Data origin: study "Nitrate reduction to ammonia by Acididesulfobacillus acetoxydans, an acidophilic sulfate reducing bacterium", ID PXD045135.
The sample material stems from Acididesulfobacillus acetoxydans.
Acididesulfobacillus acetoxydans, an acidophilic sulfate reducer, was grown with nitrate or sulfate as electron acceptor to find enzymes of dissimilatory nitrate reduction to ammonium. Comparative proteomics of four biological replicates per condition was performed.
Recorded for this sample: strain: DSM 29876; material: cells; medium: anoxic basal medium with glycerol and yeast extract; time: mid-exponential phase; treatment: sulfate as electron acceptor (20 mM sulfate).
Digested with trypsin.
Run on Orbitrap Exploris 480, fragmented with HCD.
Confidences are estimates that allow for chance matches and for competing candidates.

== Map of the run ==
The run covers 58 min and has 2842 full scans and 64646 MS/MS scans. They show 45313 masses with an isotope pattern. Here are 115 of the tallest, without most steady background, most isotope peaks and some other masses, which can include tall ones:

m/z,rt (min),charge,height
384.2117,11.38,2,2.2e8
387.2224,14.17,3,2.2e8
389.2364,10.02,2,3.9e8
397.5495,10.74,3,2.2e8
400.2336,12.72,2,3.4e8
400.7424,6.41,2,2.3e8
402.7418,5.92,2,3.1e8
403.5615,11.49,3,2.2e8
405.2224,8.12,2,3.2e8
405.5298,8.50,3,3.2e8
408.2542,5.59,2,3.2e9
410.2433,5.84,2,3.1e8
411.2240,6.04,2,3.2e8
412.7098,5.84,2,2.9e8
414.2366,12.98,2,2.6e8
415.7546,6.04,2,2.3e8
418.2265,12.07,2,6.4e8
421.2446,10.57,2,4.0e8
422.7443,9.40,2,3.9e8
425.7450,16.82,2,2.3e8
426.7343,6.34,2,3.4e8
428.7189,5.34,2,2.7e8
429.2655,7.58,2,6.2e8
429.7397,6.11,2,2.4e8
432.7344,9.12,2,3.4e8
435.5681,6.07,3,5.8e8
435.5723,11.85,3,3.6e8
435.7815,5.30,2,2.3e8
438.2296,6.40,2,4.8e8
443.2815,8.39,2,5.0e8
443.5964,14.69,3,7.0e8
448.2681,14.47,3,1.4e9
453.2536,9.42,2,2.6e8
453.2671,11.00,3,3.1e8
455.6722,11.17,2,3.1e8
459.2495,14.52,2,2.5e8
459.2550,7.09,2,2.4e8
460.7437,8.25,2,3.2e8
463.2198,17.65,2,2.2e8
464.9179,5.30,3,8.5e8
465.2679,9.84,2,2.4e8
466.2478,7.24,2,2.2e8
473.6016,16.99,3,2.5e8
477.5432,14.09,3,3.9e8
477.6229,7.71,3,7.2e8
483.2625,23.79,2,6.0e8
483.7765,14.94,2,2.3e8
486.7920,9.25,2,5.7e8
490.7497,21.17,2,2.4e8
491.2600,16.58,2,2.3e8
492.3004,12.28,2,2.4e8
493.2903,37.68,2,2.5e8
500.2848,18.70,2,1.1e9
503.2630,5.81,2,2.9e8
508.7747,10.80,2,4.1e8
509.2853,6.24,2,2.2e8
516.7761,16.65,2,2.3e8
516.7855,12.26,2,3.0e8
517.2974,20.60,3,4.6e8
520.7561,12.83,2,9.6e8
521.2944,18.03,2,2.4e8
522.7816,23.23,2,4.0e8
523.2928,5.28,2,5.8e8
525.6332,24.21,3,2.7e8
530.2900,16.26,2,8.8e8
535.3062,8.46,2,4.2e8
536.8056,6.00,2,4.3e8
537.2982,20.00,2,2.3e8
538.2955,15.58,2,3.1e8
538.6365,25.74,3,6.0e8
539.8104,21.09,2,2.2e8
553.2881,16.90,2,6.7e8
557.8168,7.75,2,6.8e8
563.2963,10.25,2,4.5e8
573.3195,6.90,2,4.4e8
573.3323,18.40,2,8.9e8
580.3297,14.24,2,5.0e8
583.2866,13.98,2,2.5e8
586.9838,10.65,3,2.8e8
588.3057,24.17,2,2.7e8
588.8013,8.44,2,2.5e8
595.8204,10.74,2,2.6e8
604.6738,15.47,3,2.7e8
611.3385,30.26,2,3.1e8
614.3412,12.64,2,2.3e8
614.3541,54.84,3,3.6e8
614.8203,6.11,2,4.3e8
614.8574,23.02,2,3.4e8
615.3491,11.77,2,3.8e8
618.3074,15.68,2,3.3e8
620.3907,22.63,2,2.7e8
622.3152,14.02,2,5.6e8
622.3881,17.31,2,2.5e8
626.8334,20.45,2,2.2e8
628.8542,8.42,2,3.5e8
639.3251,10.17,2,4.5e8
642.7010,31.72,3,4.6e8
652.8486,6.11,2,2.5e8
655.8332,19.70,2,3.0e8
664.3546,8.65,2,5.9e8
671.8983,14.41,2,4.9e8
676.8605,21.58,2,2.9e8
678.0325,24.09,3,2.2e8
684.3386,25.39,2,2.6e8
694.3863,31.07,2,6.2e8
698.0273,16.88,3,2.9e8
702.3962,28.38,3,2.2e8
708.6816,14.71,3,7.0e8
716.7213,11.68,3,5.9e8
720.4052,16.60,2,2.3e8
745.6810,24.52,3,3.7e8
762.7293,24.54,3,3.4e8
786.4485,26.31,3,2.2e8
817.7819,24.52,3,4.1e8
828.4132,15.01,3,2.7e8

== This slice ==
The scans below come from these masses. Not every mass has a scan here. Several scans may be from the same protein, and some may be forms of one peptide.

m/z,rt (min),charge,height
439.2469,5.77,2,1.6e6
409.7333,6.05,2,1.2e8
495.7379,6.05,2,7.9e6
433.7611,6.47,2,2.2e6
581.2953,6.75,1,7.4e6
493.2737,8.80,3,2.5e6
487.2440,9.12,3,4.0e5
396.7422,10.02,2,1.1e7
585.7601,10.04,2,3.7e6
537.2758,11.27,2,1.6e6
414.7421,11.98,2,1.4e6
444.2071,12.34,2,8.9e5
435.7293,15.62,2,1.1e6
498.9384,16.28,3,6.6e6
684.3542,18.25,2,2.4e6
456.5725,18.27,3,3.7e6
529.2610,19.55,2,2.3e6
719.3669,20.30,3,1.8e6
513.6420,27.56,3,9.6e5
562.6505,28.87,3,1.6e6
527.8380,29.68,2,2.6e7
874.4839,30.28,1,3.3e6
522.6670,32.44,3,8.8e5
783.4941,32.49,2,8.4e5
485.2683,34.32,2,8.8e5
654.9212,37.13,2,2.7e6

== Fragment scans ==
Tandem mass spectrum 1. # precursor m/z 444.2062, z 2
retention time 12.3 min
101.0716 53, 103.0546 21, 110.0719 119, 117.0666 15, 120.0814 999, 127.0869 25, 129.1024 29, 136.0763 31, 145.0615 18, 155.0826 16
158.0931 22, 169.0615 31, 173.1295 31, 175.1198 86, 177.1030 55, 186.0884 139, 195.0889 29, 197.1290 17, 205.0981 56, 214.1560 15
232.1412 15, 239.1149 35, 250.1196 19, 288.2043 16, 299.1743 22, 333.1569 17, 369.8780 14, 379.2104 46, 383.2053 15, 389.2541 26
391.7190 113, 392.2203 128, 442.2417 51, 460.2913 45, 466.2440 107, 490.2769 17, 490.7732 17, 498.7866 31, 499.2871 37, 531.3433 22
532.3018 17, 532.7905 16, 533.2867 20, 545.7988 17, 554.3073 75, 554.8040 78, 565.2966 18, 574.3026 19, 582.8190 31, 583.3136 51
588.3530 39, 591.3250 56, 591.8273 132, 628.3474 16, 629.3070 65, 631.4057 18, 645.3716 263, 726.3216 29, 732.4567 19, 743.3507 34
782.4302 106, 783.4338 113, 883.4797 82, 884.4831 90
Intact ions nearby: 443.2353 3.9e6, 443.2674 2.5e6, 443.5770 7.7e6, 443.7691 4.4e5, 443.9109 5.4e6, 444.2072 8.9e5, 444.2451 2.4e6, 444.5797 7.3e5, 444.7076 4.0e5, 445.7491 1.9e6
Assigned peaks: 175.1198: y1 +R, 232.1412: y2 +G, 379.2104: y3 +F, 466.2440: y4 +S, 629.3070: y5 +Y, 743.3507: y6 +N, 145.0615: b2 +GS, 158.0931: y1-NH3, 726.3216: y6-NH3, 117.0666: a2, 120.0814: immonium F, 136.0763: immonium Y
Putative peptide: GSNYSFGR
Confidence in the match: 99%
Probable second peptide in the scan: FGQLTHGQATIR (3+, m/z 443.58): 205.0981: b2, 288.2043: y2, 333.1569: b3, 389.2541: y3, 460.2913: y4, 588.3530: y5, 645.3716: y6, 782.4302: y7, 883.4797: y8

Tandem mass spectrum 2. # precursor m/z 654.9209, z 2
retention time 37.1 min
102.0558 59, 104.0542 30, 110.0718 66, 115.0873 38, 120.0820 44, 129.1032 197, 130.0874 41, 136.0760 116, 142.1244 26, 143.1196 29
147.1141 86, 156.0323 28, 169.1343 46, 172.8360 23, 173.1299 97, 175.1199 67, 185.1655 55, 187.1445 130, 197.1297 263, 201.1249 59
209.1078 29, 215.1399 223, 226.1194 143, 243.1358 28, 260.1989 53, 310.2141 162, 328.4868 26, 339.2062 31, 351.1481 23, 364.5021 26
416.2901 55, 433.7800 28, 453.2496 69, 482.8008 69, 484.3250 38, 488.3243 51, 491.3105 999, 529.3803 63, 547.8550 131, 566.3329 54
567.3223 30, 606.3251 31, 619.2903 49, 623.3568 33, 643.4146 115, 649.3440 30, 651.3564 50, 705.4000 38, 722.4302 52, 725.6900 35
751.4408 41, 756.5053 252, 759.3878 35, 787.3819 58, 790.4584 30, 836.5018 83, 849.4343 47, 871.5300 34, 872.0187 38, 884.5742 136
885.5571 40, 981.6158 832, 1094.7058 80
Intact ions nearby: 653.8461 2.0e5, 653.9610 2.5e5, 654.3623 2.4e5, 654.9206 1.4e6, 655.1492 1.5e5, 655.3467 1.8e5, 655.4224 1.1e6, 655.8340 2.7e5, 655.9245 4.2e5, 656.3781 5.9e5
Assigned peaks: 147.1141: y1 +K, 260.1989: y2 +L, 416.2901: y4 +GV, 529.3803: y5 +I, 643.4146: y6 +N, 756.5053: y7 +L, 884.5742: y8 +Q, 981.6158: y9 +P, 491.3105: y9(2+), 1094.7058: y10 +L, 547.8550: y10(2+), 215.1399: b2 +LT, 129.1032: y1-H2O, 130.0874: y1-NH3, 482.8008: y9-NH3(2+), 197.1297: b2-H2O, 310.2141: b3-H2O, 187.1445: a2, 226.1194: PQ internal, 339.2062: LPQ internal, 453.2496: PQLN internal, 566.3329: PQLNI internal, 623.3568: PQLNIG internal
Putative peptide: LTLPQLNIGVLK
Confidence in the match: 99%

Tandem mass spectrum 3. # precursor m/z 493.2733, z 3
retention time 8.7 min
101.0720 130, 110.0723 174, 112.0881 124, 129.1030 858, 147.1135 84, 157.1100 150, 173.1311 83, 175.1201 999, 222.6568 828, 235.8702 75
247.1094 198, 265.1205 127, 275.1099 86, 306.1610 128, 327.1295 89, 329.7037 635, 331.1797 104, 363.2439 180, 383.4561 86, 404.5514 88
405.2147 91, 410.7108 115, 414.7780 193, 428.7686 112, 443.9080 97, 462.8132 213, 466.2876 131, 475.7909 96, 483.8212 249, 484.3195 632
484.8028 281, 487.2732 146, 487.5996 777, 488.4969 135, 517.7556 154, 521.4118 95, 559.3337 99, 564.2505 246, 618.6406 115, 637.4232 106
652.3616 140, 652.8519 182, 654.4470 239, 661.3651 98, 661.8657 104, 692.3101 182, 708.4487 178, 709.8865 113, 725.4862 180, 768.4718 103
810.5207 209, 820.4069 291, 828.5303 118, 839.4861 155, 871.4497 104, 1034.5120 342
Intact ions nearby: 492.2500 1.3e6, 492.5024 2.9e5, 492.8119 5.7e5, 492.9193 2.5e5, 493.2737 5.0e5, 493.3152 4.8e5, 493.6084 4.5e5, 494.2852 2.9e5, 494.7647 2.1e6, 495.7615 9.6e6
Assigned peaks: 175.1201: y1 +R, 222.6568: y3(2+) +LR, 559.3337: y4 +D, 329.7037: y5(2+) +V, 661.3651: y12(2+), 820.4069: b8, 410.7108: b8(2+), 1034.5120: b10 +VD, 517.7556: b10(2+), 652.3616: b12(2+) +LR, 157.1100: y1-H2O, 652.8519: y12-NH3(2+), 487.2732: precursor-H2O(3+), 487.5996: precursor-NH3(3+), 327.1295: PGGD internal, 110.0723: immonium H, 112.0881: immonium R-NH3, 661.8657: y12(2+) iso1
Putative peptide: RLSHPGGDVDLRR
Confidence in the match: 90%

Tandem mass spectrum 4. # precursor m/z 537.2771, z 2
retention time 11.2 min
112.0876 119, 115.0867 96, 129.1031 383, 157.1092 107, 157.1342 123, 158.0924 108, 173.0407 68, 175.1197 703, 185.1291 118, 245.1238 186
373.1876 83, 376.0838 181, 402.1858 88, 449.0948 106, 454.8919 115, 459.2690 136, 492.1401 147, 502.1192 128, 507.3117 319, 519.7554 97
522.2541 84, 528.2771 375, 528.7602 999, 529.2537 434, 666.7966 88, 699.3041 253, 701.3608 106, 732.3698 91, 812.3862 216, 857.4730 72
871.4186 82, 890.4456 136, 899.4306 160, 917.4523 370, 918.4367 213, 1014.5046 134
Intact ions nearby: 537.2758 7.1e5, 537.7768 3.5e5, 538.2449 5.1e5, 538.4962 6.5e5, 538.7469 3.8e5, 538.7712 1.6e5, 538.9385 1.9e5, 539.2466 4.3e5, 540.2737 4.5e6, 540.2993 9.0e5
Assigned peaks: 175.1197: y1 +R, 701.3608: y5, 917.4523: y7 +SE, 373.1876: b3 +RSE, 699.3041: b5 +YY, 812.3862: b6 +L, 899.4306: b7 +S, 157.1092: y1-H2O, 158.0924: y1-NH3, 245.1238: y2-NH3, 528.2771: precursor-H2O(2+), 528.7602: precursor-NH3(2+), 112.0876: immonium R-NH3
Putative peptide: RSEYYLSR
Confidence in the match: 99%

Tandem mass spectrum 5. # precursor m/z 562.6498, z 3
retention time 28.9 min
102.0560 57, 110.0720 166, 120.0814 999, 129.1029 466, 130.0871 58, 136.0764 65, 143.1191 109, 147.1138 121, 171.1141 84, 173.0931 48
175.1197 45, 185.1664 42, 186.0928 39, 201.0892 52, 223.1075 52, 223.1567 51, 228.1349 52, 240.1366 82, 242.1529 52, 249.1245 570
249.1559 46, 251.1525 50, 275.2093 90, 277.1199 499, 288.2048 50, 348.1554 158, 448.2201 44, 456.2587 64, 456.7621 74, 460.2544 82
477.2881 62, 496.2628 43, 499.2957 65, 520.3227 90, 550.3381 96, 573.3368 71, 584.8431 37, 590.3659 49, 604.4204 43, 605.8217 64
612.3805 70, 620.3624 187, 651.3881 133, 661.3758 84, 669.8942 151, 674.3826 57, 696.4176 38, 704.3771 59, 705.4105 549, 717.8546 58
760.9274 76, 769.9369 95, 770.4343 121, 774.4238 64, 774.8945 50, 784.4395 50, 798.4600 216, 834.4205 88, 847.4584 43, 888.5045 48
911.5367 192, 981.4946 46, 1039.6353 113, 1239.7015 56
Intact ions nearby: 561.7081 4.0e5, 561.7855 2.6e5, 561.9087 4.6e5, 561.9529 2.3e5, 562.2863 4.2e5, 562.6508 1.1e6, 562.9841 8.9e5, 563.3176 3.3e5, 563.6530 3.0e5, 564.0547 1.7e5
Assigned peaks: 147.1138: y1 +K, 275.2093: y2 +K, 550.3381: y5 +GAF, 651.3881: y6 +T, 798.4600: y7 +F, 911.5367: y8 +L, 1039.6353: y9 +K, 520.3227: y9(2+), 584.8431: y10(2+) +E, 620.3624: y11(2+) +A, 669.8942: y12(2+) +V, 705.4105: y13(2+) +A, 769.9369: y14(2+) +E, 277.1199: b2 +FE, 348.1554: b3 +A, 129.1029: y1-H2O, 130.0871: y1-NH3, 661.3758: y12-NH3(2+), 696.4176: y13-H2O(2+), 760.9274: y14-H2O(2+), 249.1245: a2, 143.1191: AV-CO internal, 171.1141: AV internal, 173.0931: EA-CO internal, 201.0892: EA internal, 242.1529: AVA internal, 102.0560: immonium E, 120.0814: immonium F, 770.4343: y14(2+) iso1
Putative peptide: FEAVAEKLFTGAFKK
Confidence in the match: 99%

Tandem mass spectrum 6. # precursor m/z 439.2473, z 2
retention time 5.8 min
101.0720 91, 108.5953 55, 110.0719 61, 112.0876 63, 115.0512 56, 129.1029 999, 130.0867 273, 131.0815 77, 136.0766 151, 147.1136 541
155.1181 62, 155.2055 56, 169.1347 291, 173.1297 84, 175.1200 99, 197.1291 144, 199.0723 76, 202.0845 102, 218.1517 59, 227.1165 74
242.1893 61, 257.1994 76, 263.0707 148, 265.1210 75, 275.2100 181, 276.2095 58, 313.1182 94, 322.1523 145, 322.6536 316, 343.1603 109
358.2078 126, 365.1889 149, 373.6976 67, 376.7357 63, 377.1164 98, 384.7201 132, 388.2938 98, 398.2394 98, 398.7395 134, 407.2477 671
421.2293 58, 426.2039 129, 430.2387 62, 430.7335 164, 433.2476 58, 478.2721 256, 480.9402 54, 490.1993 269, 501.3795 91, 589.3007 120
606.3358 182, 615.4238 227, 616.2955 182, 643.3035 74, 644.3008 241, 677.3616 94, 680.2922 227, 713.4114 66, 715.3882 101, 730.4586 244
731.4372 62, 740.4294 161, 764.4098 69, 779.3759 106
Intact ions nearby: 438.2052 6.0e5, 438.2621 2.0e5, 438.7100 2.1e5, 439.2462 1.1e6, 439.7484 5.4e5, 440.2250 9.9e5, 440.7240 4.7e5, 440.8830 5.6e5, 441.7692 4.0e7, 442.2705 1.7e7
Assigned peaks: 147.1136: y1 +K, 275.2100: y2 +K, 388.2938: y3 +I, 501.3795: y4 +L, 615.4238: y5 +N, 730.4586: y6 +D, 263.0707: b2 +M[Oxidation]D, 377.1164: b3 +N, 490.1993: b4 +L, 129.1029: y1-H2O, 130.0867: y1-NH3, 257.1994: y2-H2O, 199.0723: b2-CH4SO, 313.1182: b3-CH4SO, 426.2039: b4-CH4SO, 407.2477: precursor-CH4SO(2+), 430.2387: precursor-H2O(2+), 430.7335: precursor-NH3(2+)
Putative peptide: M[Oxidation]DNLIKK
Confidence in the match: 99%

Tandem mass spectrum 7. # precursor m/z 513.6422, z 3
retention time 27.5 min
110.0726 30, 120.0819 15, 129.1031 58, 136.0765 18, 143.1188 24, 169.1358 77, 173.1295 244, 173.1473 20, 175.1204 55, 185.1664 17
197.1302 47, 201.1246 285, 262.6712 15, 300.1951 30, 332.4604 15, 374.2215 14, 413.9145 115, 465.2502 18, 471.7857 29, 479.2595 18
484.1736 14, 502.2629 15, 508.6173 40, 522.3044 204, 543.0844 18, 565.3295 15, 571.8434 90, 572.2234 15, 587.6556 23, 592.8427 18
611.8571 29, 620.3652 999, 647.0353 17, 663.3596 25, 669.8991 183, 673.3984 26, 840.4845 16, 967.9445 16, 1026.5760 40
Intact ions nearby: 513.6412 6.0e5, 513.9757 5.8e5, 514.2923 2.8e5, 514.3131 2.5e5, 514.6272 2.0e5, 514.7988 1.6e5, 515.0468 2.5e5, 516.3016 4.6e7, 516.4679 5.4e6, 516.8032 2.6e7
Assigned peaks: 175.1204: y1 +R, 374.2215: y3 +AQ, 471.7857: y8(2+), 522.3044: y9(2+) +T, 571.8434: y10(2+) +V, 620.3652: y11(2+) +P, 413.9145: y11(3+), 669.8991: y12(2+) +V, 201.1246: b2 +SL, 300.1951: b3 +V, 1026.5760: y9-NH3, 611.8571: y11-NH3(2+), 173.1295: a2, 169.1358: VP-CO internal, 197.1302: VP internal
Putative peptide: SLVPVTGLLREAQR
Confidence in the match: 99%

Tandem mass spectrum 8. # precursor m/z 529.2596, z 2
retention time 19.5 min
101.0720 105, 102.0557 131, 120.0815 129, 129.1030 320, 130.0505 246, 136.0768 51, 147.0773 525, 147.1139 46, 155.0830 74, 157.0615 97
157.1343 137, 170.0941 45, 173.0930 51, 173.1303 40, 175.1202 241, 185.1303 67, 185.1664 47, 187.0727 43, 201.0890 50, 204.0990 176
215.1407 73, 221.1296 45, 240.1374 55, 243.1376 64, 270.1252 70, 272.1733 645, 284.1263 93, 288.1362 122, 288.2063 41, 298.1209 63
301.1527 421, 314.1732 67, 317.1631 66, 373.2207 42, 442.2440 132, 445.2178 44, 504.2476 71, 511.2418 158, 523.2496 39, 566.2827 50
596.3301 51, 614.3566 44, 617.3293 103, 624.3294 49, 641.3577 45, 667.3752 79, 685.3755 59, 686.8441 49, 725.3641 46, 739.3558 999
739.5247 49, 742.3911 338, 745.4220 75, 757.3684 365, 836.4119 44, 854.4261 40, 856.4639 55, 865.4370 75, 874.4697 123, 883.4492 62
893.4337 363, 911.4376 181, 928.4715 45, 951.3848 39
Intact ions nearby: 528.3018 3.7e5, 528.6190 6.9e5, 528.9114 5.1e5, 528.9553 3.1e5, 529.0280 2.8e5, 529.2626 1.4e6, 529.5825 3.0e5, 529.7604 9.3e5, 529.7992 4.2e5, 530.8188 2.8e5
Assigned peaks: 147.0773: y1 +Q, 204.0990: y2 +G, 301.1527: y3 +P, 685.3755: y6 +RLD, 742.3911: y7 +G, 928.4715: y8 +W, 757.3684: b6, 854.4261: b7 +P, 911.4376: b8 +G, 130.0505: y1-NH3, 187.0727: y2-NH3, 284.1263: y3-NH3, 725.3641: y7-NH3, 298.1209: b2-H2O, 511.2418: b4-H2O, 624.3294: b5-H2O, 739.3558: b6-H2O, 836.4119: b7-H2O, 893.4337: b8-H2O, 102.0557: a1, 288.1362: a2, 883.4492: a8, 155.0830: PG internal, 442.2440: GRLD internal, 101.0720: immonium Q
Putative peptide: EWGRLDPGQ
Confidence in the match: 99%

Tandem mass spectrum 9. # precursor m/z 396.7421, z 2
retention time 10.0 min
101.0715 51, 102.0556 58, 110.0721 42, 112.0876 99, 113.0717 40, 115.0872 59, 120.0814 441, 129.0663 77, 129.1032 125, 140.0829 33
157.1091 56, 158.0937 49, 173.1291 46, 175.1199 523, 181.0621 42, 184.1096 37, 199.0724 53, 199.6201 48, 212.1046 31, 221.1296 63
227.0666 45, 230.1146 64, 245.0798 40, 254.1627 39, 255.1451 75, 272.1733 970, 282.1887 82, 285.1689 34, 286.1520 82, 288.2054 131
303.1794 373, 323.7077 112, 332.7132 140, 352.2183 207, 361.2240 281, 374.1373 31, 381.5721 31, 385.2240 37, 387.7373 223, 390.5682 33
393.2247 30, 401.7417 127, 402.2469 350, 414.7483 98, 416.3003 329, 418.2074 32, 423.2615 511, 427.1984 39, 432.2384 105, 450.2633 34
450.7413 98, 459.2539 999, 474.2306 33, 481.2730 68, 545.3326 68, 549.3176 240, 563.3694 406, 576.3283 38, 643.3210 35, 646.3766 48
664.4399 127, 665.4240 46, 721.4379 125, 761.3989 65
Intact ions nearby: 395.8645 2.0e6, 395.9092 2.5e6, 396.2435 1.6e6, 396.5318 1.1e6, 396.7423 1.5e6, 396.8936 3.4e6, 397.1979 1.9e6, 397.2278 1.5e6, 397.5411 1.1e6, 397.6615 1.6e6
Assigned peaks: 175.1199: y1 +R, 288.2054: y2 +L, 416.3003: y3 +K, 563.3694: y4 +F, 282.1887: y4(2+), 332.7132: y5(2+) +T, 721.4379: y6 +G, 361.2240: y6(2+), 129.0663: b2 +AG, 230.1146: b3 +T, 157.1091: y1-H2O, 158.0937: y1-NH3, 323.7077: y5-H2O(2+), 352.2183: y6-H2O(2+), 212.1046: b3-H2O, 101.0715: a2, 387.7373: precursor-H2O(2+), 112.0876: immonium R-NH3, 120.0814: immonium F
Putative peptide: AGTFKLR
Confidence in the match: 99%

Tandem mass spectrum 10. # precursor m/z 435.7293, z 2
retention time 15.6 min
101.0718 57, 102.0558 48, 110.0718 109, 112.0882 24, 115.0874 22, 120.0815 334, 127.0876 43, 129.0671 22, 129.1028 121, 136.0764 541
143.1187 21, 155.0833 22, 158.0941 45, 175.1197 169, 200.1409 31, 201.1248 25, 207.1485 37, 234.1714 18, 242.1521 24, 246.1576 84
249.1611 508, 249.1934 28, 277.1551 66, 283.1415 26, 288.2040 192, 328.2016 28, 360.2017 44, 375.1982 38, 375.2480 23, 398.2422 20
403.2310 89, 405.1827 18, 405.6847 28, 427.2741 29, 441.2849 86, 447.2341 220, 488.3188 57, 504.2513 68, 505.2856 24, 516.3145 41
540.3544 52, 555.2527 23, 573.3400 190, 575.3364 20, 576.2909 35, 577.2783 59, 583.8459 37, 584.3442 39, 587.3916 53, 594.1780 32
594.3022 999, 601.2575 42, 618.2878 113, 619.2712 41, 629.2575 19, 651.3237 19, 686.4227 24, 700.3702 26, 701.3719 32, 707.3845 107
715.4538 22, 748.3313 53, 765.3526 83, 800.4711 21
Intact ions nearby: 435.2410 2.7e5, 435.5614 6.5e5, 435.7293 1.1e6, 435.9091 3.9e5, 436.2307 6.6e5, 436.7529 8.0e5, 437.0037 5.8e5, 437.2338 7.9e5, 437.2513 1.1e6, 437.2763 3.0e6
Assigned peaks: 175.1197: y1 +R, 360.2017: y3 +GQ, 447.2341: y4 +S, 594.3022: y5 +F, 707.3845: y6 +I, 277.1551: b2 +YI, 158.0941: y1-NH3, 576.2909: y5-H2O, 577.2783: y5-NH3, 249.1611: a2, 101.0718: immonium Q, 112.0882: immonium R-NH3, 120.0815: immonium F, 136.0764: immonium Y
Putative peptide: YIFSGQR
Confidence in the match: 99%
Probable second peptide in the scan: AKQIVFNEEAR (3+, m/z 435.57): 200.1409: b2, 246.1576: y2, 328.2016: b3, 375.1982: y3, 441.2849: b4, 540.3544: b5, 618.2878: y5, 765.3526: y6

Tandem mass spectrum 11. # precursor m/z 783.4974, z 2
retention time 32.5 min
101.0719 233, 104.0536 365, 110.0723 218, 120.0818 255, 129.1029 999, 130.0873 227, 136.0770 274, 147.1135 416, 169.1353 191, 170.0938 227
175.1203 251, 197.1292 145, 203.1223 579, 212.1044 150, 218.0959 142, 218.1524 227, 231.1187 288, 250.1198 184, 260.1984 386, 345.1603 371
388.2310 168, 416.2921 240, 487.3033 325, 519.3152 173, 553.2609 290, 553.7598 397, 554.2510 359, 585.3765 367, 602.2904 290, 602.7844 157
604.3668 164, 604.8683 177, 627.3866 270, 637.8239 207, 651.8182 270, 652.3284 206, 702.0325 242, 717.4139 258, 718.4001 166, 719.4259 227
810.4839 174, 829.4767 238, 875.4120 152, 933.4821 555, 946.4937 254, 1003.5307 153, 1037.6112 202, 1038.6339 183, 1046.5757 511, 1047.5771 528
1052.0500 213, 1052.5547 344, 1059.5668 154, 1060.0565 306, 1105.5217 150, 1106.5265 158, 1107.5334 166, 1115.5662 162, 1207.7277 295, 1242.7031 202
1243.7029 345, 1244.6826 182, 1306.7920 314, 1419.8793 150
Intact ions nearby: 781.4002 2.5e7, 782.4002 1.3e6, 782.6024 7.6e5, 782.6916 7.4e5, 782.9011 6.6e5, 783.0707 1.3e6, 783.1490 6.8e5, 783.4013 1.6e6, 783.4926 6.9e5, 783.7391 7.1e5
Against scan 2, the neutral mass is about 257.15 Da heavier. Recurring here: that scan's y1, y2 and y4.
Assigned peaks: 147.1135: y1 +K, 260.1984: y2 +L, 416.2921: y4 +GV, 585.3765: b5, 810.4839: b7 +PQ, 1037.6112: b9 +LN, 519.3152: b9(2+), 1207.7277: b11 +IG, 604.3668: b11(2+), 1306.7920: b12 +V, 1419.8793: b13 +L, 129.1029: y1-H2O, 130.0873: y1-NH3, 101.0719: immonium Q, 604.8683: b11(2+) iso1
Putative peptide: TRLTLPQLNIGVLK
Confidence in the match: 98%
Probable second peptide in the scan: MVNIAMHGHNPVLSEMVVAAAR (3+, m/z 783.07): 175.1203: y1, 231.1187: b2, 345.1603: b3, 388.2310: y4, 487.3033: y5, 717.4139: y7, 1046.5757: y10, 1242.7031: y12

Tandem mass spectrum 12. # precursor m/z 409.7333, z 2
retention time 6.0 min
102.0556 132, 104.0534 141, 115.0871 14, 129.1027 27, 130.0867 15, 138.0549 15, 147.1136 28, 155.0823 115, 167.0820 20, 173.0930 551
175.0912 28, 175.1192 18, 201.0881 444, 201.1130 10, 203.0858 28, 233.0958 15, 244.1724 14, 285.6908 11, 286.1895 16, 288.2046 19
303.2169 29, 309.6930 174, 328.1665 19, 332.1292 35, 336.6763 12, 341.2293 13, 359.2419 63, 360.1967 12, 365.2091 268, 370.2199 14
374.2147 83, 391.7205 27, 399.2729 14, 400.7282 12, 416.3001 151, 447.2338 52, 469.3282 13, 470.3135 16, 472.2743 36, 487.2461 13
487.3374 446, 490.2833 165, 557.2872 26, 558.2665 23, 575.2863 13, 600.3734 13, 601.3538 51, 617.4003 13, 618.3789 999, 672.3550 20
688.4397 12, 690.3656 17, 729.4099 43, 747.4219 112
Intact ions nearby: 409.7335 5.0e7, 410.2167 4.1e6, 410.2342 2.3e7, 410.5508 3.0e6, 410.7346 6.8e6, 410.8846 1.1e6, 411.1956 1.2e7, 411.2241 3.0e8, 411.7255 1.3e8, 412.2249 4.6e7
Assigned peaks: 147.1136: y1 +K, 303.2169: y2 +R, 416.3001: y3 +L, 487.3374: y4 +A, 244.1724: y4(2+), 618.3789: y5 +M, 309.6930: y5(2+), 747.4219: y6 +E, 374.2147: y6(2+), 201.0881: b2 +AE, 332.1292: b3 +M, 672.3550: b6 +ALR, 336.6763: b6(2+), 129.1027: y1-H2O, 130.0867: y1-NH3, 286.1895: y2-NH3, 399.2729: y3-NH3, 469.3282: y4-H2O, 470.3135: y4-NH3, 601.3538: y5-NH3, 729.4099: y6-H2O, 365.2091: y6-H2O(2+), 328.1665: b6-NH3(2+), 173.0930: a2, 400.7282: precursor-H2O(2+), 175.0912: MA-CO internal, 203.0858: MA internal, 341.2293: ALR internal, 472.2743: MALR internal, 102.0556: immonium E, 104.0534: immonium M
Putative peptide: AEMALRK
Confidence in the match: 99%

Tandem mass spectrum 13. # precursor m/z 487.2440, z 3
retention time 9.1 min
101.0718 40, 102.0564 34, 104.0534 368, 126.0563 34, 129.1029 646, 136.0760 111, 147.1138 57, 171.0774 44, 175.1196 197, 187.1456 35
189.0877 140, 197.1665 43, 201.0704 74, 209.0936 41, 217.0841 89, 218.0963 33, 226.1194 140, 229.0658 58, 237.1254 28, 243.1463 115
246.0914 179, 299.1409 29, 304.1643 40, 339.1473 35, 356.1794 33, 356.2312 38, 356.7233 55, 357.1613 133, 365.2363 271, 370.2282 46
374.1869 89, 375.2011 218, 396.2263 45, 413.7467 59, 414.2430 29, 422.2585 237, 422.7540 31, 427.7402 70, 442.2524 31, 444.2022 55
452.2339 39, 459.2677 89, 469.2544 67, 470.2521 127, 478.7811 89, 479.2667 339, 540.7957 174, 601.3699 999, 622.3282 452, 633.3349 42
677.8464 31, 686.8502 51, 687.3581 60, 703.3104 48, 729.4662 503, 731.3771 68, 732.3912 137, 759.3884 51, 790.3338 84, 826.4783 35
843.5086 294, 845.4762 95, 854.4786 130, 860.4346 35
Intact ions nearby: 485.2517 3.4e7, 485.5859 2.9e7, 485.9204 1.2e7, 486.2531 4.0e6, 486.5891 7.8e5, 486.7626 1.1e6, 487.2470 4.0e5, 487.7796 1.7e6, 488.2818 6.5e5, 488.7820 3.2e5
Assigned peaks: 175.1196: y1 +R, 304.1643: y2 +E, 459.2677: y7(2+), 540.7957: y8(2+) +Y, 622.3282: y9(2+) +Y, 686.8502: y10(2+) +E, 217.0841: b2 +SE, 414.2430: y3-H2O, 677.8464: y10-H2O(2+), 189.0877: a2, 102.0564: immonium E, 136.0760: immonium Y, 687.3581: y10(2+) iso1
Putative peptide: SEYYLSREKER
Confidence in the match: 90%
Probable second peptide in the scan: MNKILAER (2+, m/z 487.78): 246.0914: b2, 374.1869: b3, 375.2011: y3, 601.3699: y5, 729.4662: y6, 843.5086: y7

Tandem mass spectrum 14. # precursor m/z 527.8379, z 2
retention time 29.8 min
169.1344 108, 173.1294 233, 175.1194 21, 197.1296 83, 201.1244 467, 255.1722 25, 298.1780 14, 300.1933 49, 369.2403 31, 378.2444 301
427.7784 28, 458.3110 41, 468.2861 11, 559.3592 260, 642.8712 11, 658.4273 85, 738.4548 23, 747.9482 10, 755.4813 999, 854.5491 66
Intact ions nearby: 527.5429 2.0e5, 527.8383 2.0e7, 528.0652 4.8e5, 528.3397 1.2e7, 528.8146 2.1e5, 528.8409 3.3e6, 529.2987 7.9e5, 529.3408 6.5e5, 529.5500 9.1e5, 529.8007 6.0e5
Compared with scan 7, the neutral mass is about 484.24 Da lighter. Shared peaks include that scan's b2, b3 and y1. Moved by the same mass, divided by the ion's charge: scan 7's y11(2+) to 378.2444 (y7(2+) here), y12(2+) to 427.7784 (y8(2+) here).
Assigned peaks: 175.1194: y1 +R, 458.3110: y4 +GLL, 559.3592: y5 +T, 658.4273: y6 +V, 755.4813: y7 +P, 378.2444: y7(2+), 854.5491: y8 +V, 427.7784: y8(2+), 201.1244: b2 +SL, 300.1933: b3 +V, 738.4548: y7-NH3, 369.2403: y7-H2O(2+), 173.1294: a2, 169.1344: VP-CO internal, 197.1296: VP internal, 298.1780: PVT internal, 468.2861: PVTGL internal
Putative peptide: SLVPVTGLLR
Confidence in the match: 99%

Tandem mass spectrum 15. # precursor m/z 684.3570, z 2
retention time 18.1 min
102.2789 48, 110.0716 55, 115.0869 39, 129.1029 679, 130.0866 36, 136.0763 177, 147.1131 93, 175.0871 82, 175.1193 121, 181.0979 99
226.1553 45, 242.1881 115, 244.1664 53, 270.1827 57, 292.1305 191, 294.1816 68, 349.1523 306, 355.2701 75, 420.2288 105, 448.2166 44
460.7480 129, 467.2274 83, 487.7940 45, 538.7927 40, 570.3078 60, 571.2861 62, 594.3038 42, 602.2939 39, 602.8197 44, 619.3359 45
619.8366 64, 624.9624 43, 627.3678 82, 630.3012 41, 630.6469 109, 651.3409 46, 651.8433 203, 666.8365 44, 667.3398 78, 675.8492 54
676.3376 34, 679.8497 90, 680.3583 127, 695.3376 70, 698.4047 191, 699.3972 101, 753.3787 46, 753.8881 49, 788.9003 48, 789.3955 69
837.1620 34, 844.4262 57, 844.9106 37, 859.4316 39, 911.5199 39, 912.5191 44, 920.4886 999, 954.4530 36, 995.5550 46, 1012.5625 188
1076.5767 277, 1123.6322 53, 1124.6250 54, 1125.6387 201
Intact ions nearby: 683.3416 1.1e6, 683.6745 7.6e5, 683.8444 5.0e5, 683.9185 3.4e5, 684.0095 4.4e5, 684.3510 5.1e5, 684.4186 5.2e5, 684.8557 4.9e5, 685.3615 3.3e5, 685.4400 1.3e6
Assigned peaks: 175.1193: y1 +R, 467.2274: y3 +YE, 695.3376: y5 +LD, 920.4886: y7 +PK, 460.7480: y7(2+), 1076.5767: y9 +GV, 538.7927: y9(2+), 602.8197: y10(2+) +Q, 292.1305: b2 +YQ, 349.1523: b3 +G, 448.2166: b4 +V, 594.3038: y10-NH3(2+), 420.2288: a4, 136.0763: immonium Y
Putative peptide: YQGVPKLDYER
Confidence in the match: 99%
Probable second peptide in the scan: IKITNVPAHVFK (2+, m/z 683.92): 147.1131: y1, 242.1881: b2, 294.1816: y2, 355.2701: b3, 698.4047: y6, 911.5199: y8, 1012.5625: y9, 1125.6387: y10

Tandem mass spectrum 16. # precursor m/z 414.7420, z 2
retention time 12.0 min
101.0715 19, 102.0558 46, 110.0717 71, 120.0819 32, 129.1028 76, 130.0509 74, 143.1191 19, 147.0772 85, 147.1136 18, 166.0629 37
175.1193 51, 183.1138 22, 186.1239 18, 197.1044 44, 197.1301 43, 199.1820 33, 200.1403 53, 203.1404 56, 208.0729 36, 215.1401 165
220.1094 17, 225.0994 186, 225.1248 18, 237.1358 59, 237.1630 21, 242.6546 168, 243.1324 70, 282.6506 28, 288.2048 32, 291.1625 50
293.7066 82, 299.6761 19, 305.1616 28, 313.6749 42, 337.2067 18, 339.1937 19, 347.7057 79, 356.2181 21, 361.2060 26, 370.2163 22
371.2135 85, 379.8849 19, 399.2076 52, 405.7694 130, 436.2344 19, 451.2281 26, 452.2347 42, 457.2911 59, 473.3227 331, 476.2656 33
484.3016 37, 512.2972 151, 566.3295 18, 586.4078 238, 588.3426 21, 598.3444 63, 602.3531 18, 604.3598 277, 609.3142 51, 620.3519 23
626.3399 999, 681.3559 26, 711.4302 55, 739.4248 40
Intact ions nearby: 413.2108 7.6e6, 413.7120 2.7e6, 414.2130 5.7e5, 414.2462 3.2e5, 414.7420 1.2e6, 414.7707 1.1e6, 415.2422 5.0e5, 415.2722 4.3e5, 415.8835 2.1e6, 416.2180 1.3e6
Assigned peaks: 203.1404: y2 +IA, 512.2972: b5, 626.3399: b6 +N, 313.6749: b6(2+), 739.4248: b7 +I, 370.2163: b7(2+), 609.3142: b6-NH3, 305.1616: b6-NH3(2+), 484.3016: a5, 598.3444: a6, 711.4302: a7
Putative peptide: ARNGLNIA
Confidence in the match: 95%

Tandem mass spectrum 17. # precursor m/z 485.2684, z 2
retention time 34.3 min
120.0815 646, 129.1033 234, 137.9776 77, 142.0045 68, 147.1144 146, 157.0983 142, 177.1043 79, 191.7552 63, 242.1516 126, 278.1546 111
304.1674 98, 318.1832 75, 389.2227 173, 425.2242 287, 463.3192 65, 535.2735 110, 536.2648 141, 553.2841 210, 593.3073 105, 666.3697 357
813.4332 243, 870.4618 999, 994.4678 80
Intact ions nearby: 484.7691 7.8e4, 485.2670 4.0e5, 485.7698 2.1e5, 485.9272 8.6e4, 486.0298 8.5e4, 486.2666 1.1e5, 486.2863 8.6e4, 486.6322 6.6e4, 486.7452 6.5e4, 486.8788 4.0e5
Assigned peaks: 147.1144: y1 +K, 278.1546: y2 +M, 425.2242: y3 +F, 553.2841: y4 +Q, 666.3697: y5 +L, 813.4332: y6 +F, 870.4618: y7 +G, 157.0983: b2 +VG, 304.1674: b3 +F, 535.2735: y4-H2O, 129.1033: a2, 242.1516: LQ internal, 318.1832: GFL internal, 389.2227: FLQ internal, 120.0815: immonium F
Putative peptide: VGFLQFMK
Confidence in the match: 99%

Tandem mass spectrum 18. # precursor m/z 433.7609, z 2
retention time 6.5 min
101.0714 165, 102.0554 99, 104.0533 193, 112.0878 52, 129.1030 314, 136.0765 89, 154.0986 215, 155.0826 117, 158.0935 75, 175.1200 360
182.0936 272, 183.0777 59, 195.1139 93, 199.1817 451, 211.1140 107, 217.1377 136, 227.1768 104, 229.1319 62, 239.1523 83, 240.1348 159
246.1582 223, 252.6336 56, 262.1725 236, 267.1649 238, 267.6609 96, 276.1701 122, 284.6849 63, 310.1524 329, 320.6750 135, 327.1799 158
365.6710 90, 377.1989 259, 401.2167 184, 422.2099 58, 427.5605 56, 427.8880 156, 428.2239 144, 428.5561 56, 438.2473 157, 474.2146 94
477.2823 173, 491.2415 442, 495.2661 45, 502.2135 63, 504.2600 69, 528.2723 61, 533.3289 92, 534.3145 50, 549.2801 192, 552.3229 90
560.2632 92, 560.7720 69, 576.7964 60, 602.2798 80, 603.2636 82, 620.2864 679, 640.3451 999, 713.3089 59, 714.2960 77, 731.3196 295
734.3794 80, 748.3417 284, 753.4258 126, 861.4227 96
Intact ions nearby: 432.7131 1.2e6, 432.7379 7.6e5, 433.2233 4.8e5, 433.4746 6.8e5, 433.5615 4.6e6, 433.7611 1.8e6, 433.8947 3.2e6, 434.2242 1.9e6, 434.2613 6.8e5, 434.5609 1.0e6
Assigned peaks: 175.1200: y1 +R, 477.2823: y4 +SSK, 640.3451: y5 +Y, 320.6750: y5(2+), 753.4258: y6 +I, 227.1768: b2 +LI, 158.0935: y1-NH3, 199.1817: a2, 112.0878: immonium R-NH3, 136.0765: immonium Y
Putative peptide: LIYSSKR
Confidence in the match: 95%

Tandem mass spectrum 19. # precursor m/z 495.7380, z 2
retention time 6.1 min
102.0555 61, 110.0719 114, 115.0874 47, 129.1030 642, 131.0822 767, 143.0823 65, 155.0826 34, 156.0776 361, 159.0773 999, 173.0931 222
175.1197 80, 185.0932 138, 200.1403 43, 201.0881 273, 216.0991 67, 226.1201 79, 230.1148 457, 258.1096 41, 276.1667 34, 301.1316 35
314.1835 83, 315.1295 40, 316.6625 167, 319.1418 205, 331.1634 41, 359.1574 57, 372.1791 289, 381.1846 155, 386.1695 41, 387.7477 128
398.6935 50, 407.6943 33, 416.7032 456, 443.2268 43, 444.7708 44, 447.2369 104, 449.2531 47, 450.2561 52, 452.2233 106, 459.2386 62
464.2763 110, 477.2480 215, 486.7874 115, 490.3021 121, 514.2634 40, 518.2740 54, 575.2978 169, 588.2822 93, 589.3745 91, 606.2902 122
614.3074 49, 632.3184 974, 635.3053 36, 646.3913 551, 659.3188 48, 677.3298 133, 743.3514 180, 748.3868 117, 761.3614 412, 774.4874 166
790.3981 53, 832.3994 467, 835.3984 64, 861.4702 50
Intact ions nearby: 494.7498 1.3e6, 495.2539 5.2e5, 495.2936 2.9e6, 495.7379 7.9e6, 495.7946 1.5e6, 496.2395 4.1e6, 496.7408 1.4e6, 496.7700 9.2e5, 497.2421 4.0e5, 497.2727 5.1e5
Assigned peaks: 156.0776: y1 +H, 319.1418: y2 +Y, 447.2369: y3 +K, 518.2740: y4 +A, 575.2978: y5 +G, 632.3184: y6 +G, 316.6625: y6(2+), 761.3614: y7 +E, 381.1846: y7(2+), 832.3994: y8 +A, 416.7032: y8(2+), 452.2233: y9(2+) +A, 159.0773: b2 +SA, 230.1148: b3 +A, 359.1574: b4 +E, 835.3984: b9, 301.1316: y2-H2O, 743.3514: y7-H2O, 372.1791: y7-H2O(2+), 407.6943: y8-H2O(2+), 131.0822: a2, 331.1634: a4, 115.0874: AA-CO internal, 143.0823: AA internal, 173.0931: AE-CO internal, 200.1403: AK internal, 201.0881: AE internal, 258.1096: AEG internal, 314.1835: GGAK internal, 315.1295: AEGG internal, 102.0555: immonium E, 110.0719: immonium H
Putative peptide: SAAEGGAKYH
Confidence in the match: 99%

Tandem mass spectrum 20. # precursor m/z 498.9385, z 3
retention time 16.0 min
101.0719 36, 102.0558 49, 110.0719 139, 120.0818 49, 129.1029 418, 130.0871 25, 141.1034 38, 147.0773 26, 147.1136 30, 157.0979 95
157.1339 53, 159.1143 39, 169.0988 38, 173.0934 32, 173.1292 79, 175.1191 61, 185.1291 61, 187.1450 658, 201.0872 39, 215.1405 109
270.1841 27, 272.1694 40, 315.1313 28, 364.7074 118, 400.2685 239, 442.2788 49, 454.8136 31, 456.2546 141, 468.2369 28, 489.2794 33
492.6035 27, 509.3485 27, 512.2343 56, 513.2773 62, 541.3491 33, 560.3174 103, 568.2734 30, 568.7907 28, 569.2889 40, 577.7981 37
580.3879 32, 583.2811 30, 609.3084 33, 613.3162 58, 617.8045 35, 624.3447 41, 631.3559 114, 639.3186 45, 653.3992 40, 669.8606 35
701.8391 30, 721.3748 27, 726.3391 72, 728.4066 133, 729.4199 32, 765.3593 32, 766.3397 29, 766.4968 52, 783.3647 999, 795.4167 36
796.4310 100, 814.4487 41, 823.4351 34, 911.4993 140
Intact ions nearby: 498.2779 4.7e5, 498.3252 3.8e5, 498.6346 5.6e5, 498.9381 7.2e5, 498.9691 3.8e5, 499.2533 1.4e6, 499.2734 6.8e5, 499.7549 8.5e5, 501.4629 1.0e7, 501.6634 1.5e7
Assigned peaks: 147.1136: y1 +K, 400.2685: y3 +PR, 814.4487: y7, 911.4993: y8 +P, 456.2546: y8(2+), 513.2773: y9(2+) +N, 577.7981: y10(2+) +E, 613.3162: y11(2+) +A, 669.8606: y12(2+) +L, 157.0979: b2 +GV, 270.1841: b3 +L, 130.0871: y1-NH3, 796.4310: y7-H2O, 568.7907: y10-H2O(2+), 569.2889: y10-NH3(2+), 129.1029: a2, 315.1313: AEN internal, 102.0558: immonium E
Putative peptide: GVLAENPGEIDPRK
Confidence in the match: 99%
Probable second peptide in the scan: SVAKPLGLPAGQVTR (3+, m/z 498.63): 175.1191: y1, 560.3174: y5, 631.3559: y6, 653.3992: b7, 728.4066: y7

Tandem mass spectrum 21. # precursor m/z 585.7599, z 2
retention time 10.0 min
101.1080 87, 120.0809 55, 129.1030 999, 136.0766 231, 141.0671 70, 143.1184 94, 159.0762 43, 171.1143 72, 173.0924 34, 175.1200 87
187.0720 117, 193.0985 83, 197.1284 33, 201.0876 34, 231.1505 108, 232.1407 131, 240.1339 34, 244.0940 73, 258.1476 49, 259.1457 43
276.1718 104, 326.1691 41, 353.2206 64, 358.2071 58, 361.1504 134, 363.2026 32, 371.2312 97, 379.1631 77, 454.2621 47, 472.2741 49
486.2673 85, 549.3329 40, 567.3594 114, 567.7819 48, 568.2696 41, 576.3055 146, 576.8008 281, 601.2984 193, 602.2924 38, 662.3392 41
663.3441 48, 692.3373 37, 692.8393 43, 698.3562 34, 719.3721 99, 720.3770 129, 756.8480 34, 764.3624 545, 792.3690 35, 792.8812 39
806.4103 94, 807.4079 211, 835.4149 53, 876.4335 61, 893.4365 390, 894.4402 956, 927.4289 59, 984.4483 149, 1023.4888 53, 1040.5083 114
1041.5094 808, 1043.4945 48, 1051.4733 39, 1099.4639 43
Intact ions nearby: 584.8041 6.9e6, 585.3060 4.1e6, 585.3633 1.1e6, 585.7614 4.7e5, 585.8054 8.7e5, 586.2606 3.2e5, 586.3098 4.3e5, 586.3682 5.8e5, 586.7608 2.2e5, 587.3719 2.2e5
Assigned peaks: 358.2071: y4, 486.2673: y5 +Q, 601.2984: y6 +D, 764.3624: y7 +Y, 927.4289: y8 +Y, 984.4483: y9 +G, 1099.4639: y10 +D, 187.0720: b2 +AD, 244.0940: b3 +G, 129.1030: y1-H2O, 159.0762: a2, 101.1080: immonium K, 136.0766: immonium Y
Putative peptide: ADGYYDQGGPK
Confidence in the match: 99%

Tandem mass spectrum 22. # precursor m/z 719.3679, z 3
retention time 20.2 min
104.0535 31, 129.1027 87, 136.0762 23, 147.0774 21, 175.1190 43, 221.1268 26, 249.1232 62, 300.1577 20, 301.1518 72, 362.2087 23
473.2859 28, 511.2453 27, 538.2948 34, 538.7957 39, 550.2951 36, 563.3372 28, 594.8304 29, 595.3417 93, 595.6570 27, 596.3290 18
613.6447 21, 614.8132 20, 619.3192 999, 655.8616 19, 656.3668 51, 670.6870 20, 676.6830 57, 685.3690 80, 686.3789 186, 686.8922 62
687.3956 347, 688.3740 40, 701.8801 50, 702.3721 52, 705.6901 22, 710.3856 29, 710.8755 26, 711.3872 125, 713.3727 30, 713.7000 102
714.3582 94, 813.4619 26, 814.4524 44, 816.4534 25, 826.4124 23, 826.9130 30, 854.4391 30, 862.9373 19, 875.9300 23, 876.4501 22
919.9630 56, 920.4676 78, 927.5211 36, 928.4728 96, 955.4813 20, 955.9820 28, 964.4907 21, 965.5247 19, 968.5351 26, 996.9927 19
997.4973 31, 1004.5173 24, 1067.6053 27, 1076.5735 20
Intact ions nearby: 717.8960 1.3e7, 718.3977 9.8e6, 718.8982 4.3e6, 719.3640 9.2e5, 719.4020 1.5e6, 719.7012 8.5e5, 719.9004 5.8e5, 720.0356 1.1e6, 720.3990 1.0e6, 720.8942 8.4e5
Relative to scan 8, the neutral mass is about 1098.58 Da heavier. Shared peaks include that scan's y1, y3, y6 and y8.
Assigned peaks: 147.0774: y1 +Q, 301.1518: y3 +PG, 685.3690: y6 +RLD, 928.4728: y8 +WG, 550.2951: b10(2+), 614.8132: b11(2+) +E, 511.2453: y5-H2O, 826.4124: y14-NH3(2+), 875.9300: y15-NH3(2+), 1004.5173: y18-NH3(2+), 919.9630: b16-NH3(2+), 996.9927: b18-NH3(2+), 713.3727: precursor-H2O(3+), 713.7000: precursor-NH3(3+), 104.0535: immonium M, 826.9130: y14-NH3(2+) iso1, 920.4676: b16-NH3(2+) iso1, 997.4973: b18-NH3(2+) iso1
Putative peptide: MGSIVRNQGREWGRLDPGQ
Confidence in the match: 90%

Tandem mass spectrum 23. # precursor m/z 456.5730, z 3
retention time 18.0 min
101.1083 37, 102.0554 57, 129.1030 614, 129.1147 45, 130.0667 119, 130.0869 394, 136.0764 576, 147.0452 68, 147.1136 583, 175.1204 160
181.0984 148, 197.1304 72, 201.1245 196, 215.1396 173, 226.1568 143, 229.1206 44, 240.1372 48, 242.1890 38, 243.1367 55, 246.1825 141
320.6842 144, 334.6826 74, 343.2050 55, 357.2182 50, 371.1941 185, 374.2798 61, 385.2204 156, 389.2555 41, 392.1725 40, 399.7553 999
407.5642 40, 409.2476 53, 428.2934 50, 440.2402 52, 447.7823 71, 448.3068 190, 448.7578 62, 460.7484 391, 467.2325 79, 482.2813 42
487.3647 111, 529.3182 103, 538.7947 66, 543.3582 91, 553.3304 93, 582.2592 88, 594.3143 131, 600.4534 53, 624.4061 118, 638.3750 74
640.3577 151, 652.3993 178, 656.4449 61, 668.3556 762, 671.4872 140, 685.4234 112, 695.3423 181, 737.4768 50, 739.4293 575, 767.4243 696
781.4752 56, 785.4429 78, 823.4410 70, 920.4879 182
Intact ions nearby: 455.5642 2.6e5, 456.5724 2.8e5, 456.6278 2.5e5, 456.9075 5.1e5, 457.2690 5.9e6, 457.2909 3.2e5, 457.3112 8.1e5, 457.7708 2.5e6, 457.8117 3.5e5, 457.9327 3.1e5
The same neutral mass as scan 15, at another charge and at about the same time. Shared peaks include that scan's y1, y3, y5, y7, y7(2+) and y9(2+).
Assigned peaks: 175.1204: y1 +R, 467.2325: y3 +YE, 582.2592: y4 +D, 695.3423: y5 +L, 823.4410: y6 +K, 920.4879: y7 +P, 460.7484: y7(2+), 538.7947: y9(2+) +GV, 594.3143: y10-NH3(2+), 385.2204: b7-NH3(2+), 101.1083: immonium K, 102.0554: immonium E, 129.1147: immonium R, 136.0764: immonium Y
Putative peptide: YQGVPKLDYER
Confidence in the match: 99%
Probable second peptide in the scan: ELALIKVK (2+, m/z 457.31): 147.1136: y1, 243.1367: b2, 246.1825: y2, 374.2798: y3, 487.3647: y4, 600.4534: y5, 671.4872: y6

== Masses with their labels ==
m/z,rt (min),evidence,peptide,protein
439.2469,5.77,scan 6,M[Oxidation]DNLIKK,Predicted pyrophosphatase (A0A8S0XCG6)
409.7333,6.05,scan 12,AEMALRK,atpC
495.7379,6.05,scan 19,SAAEGGAKYH,atpC
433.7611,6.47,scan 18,LIYSSKR,RmlC-like jelly roll fold (A0A8S0Y0P6)
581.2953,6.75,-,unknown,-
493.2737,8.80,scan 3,RLSHPGGDVDLRR,atpC
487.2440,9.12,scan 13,SEYYLSREKER,Methyltransferase domain protein (A0A8S0XD67)
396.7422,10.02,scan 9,AGTFKLR,atpC
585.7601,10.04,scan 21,ADGYYDQGGPK,Glycosyl transferase (A0A8S0X3S9)
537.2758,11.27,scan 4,RSEYYLSR,Methyltransferase domain protein (A0A8S0XD67)
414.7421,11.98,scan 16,ARNGLNIA,"D-tagatose-1,6-bisphosphate aldolase subunit GatY (A0A8S0WVP0)"
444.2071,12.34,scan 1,GSNYSFGR,Peptidase S1C (A0A8S0WE20)
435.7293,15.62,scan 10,YIFSGQR,Glycosyl transferase (A0A8S0X3S9)
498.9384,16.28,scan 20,GVLAENPGEIDPRK,"D-tagatose-1,6-bisphosphate aldolase subunit GatY (A0A8S0WVP0)"
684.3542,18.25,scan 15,YQGVPKLDYER,"D-tagatose-1,6-bisphosphate aldolase subunit GatY (A0A8S0WVP0)"
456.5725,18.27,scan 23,YQGVPKLDYER,"D-tagatose-1,6-bisphosphate aldolase subunit GatY (A0A8S0WVP0)"
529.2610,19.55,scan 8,EWGRLDPGQ,Glycosyl transferase (A0A8S0X3S9)
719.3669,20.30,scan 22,MGSIVRNQGREWGRLDPGQ,Glycosyl transferase (A0A8S0X3S9)
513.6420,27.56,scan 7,SLVPVTGLLREAQR,"D-tagatose-1,6-bisphosphate aldolase subunit GatY (A0A8S0WVP0)"
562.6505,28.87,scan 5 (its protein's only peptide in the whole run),FEAVAEKLFTGAFKK,FHA domain-containing protein (A0A8S0Y025) (rests on one peptide)
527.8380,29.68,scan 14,SLVPVTGLLR,"D-tagatose-1,6-bisphosphate aldolase subunit GatY (A0A8S0WVP0)"
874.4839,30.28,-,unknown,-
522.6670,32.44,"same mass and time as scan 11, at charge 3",TRLTLPQLNIGVLK,Methyltransferase domain protein (A0A8S0XD67)
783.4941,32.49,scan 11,TRLTLPQLNIGVLK,Methyltransferase domain protein (A0A8S0XD67)
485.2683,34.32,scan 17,VGFLQFMK,"Cob(I)yrinic acid a,c-diamide adenosyltransferase (A0A8S0XBI1)"
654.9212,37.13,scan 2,LTLPQLNIGVLK,Methyltransferase domain protein (A0A8S0XD67)

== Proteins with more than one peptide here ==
- Scans 2, 4, 11 and 13: 4 peptides of Methyltransferase domain protein (DEACI_2052, A0A8S0XD67). These scans cover residues 2-15 and 339-350 of its 652 residues.
- Scans 3, 9, 12 and 19: 4 peptides of ATP synthase epsilon chain (atpC, A0A8S0Y1N7). These scans cover residues 2-8, 104-123 and 129-138 of its 138 residues.
- Scans 7, 14, 15, 16, 20 and 23: 5 peptides of D-tagatose-1,6-bisphosphate aldolase subunit GatY (DEACI_0378, A0A8S0WVP0). These scans cover residues 2-15, 183-193, 245-258 and 284-291 of its 291 residues.
- Scans 8, 10, 21 and 22: 4 peptides of Glycosyl transferase (DEACI_0993, A0A8S0X3S9). These scans cover residues 62-68, 219-229 and 242-260 of its 260 residues.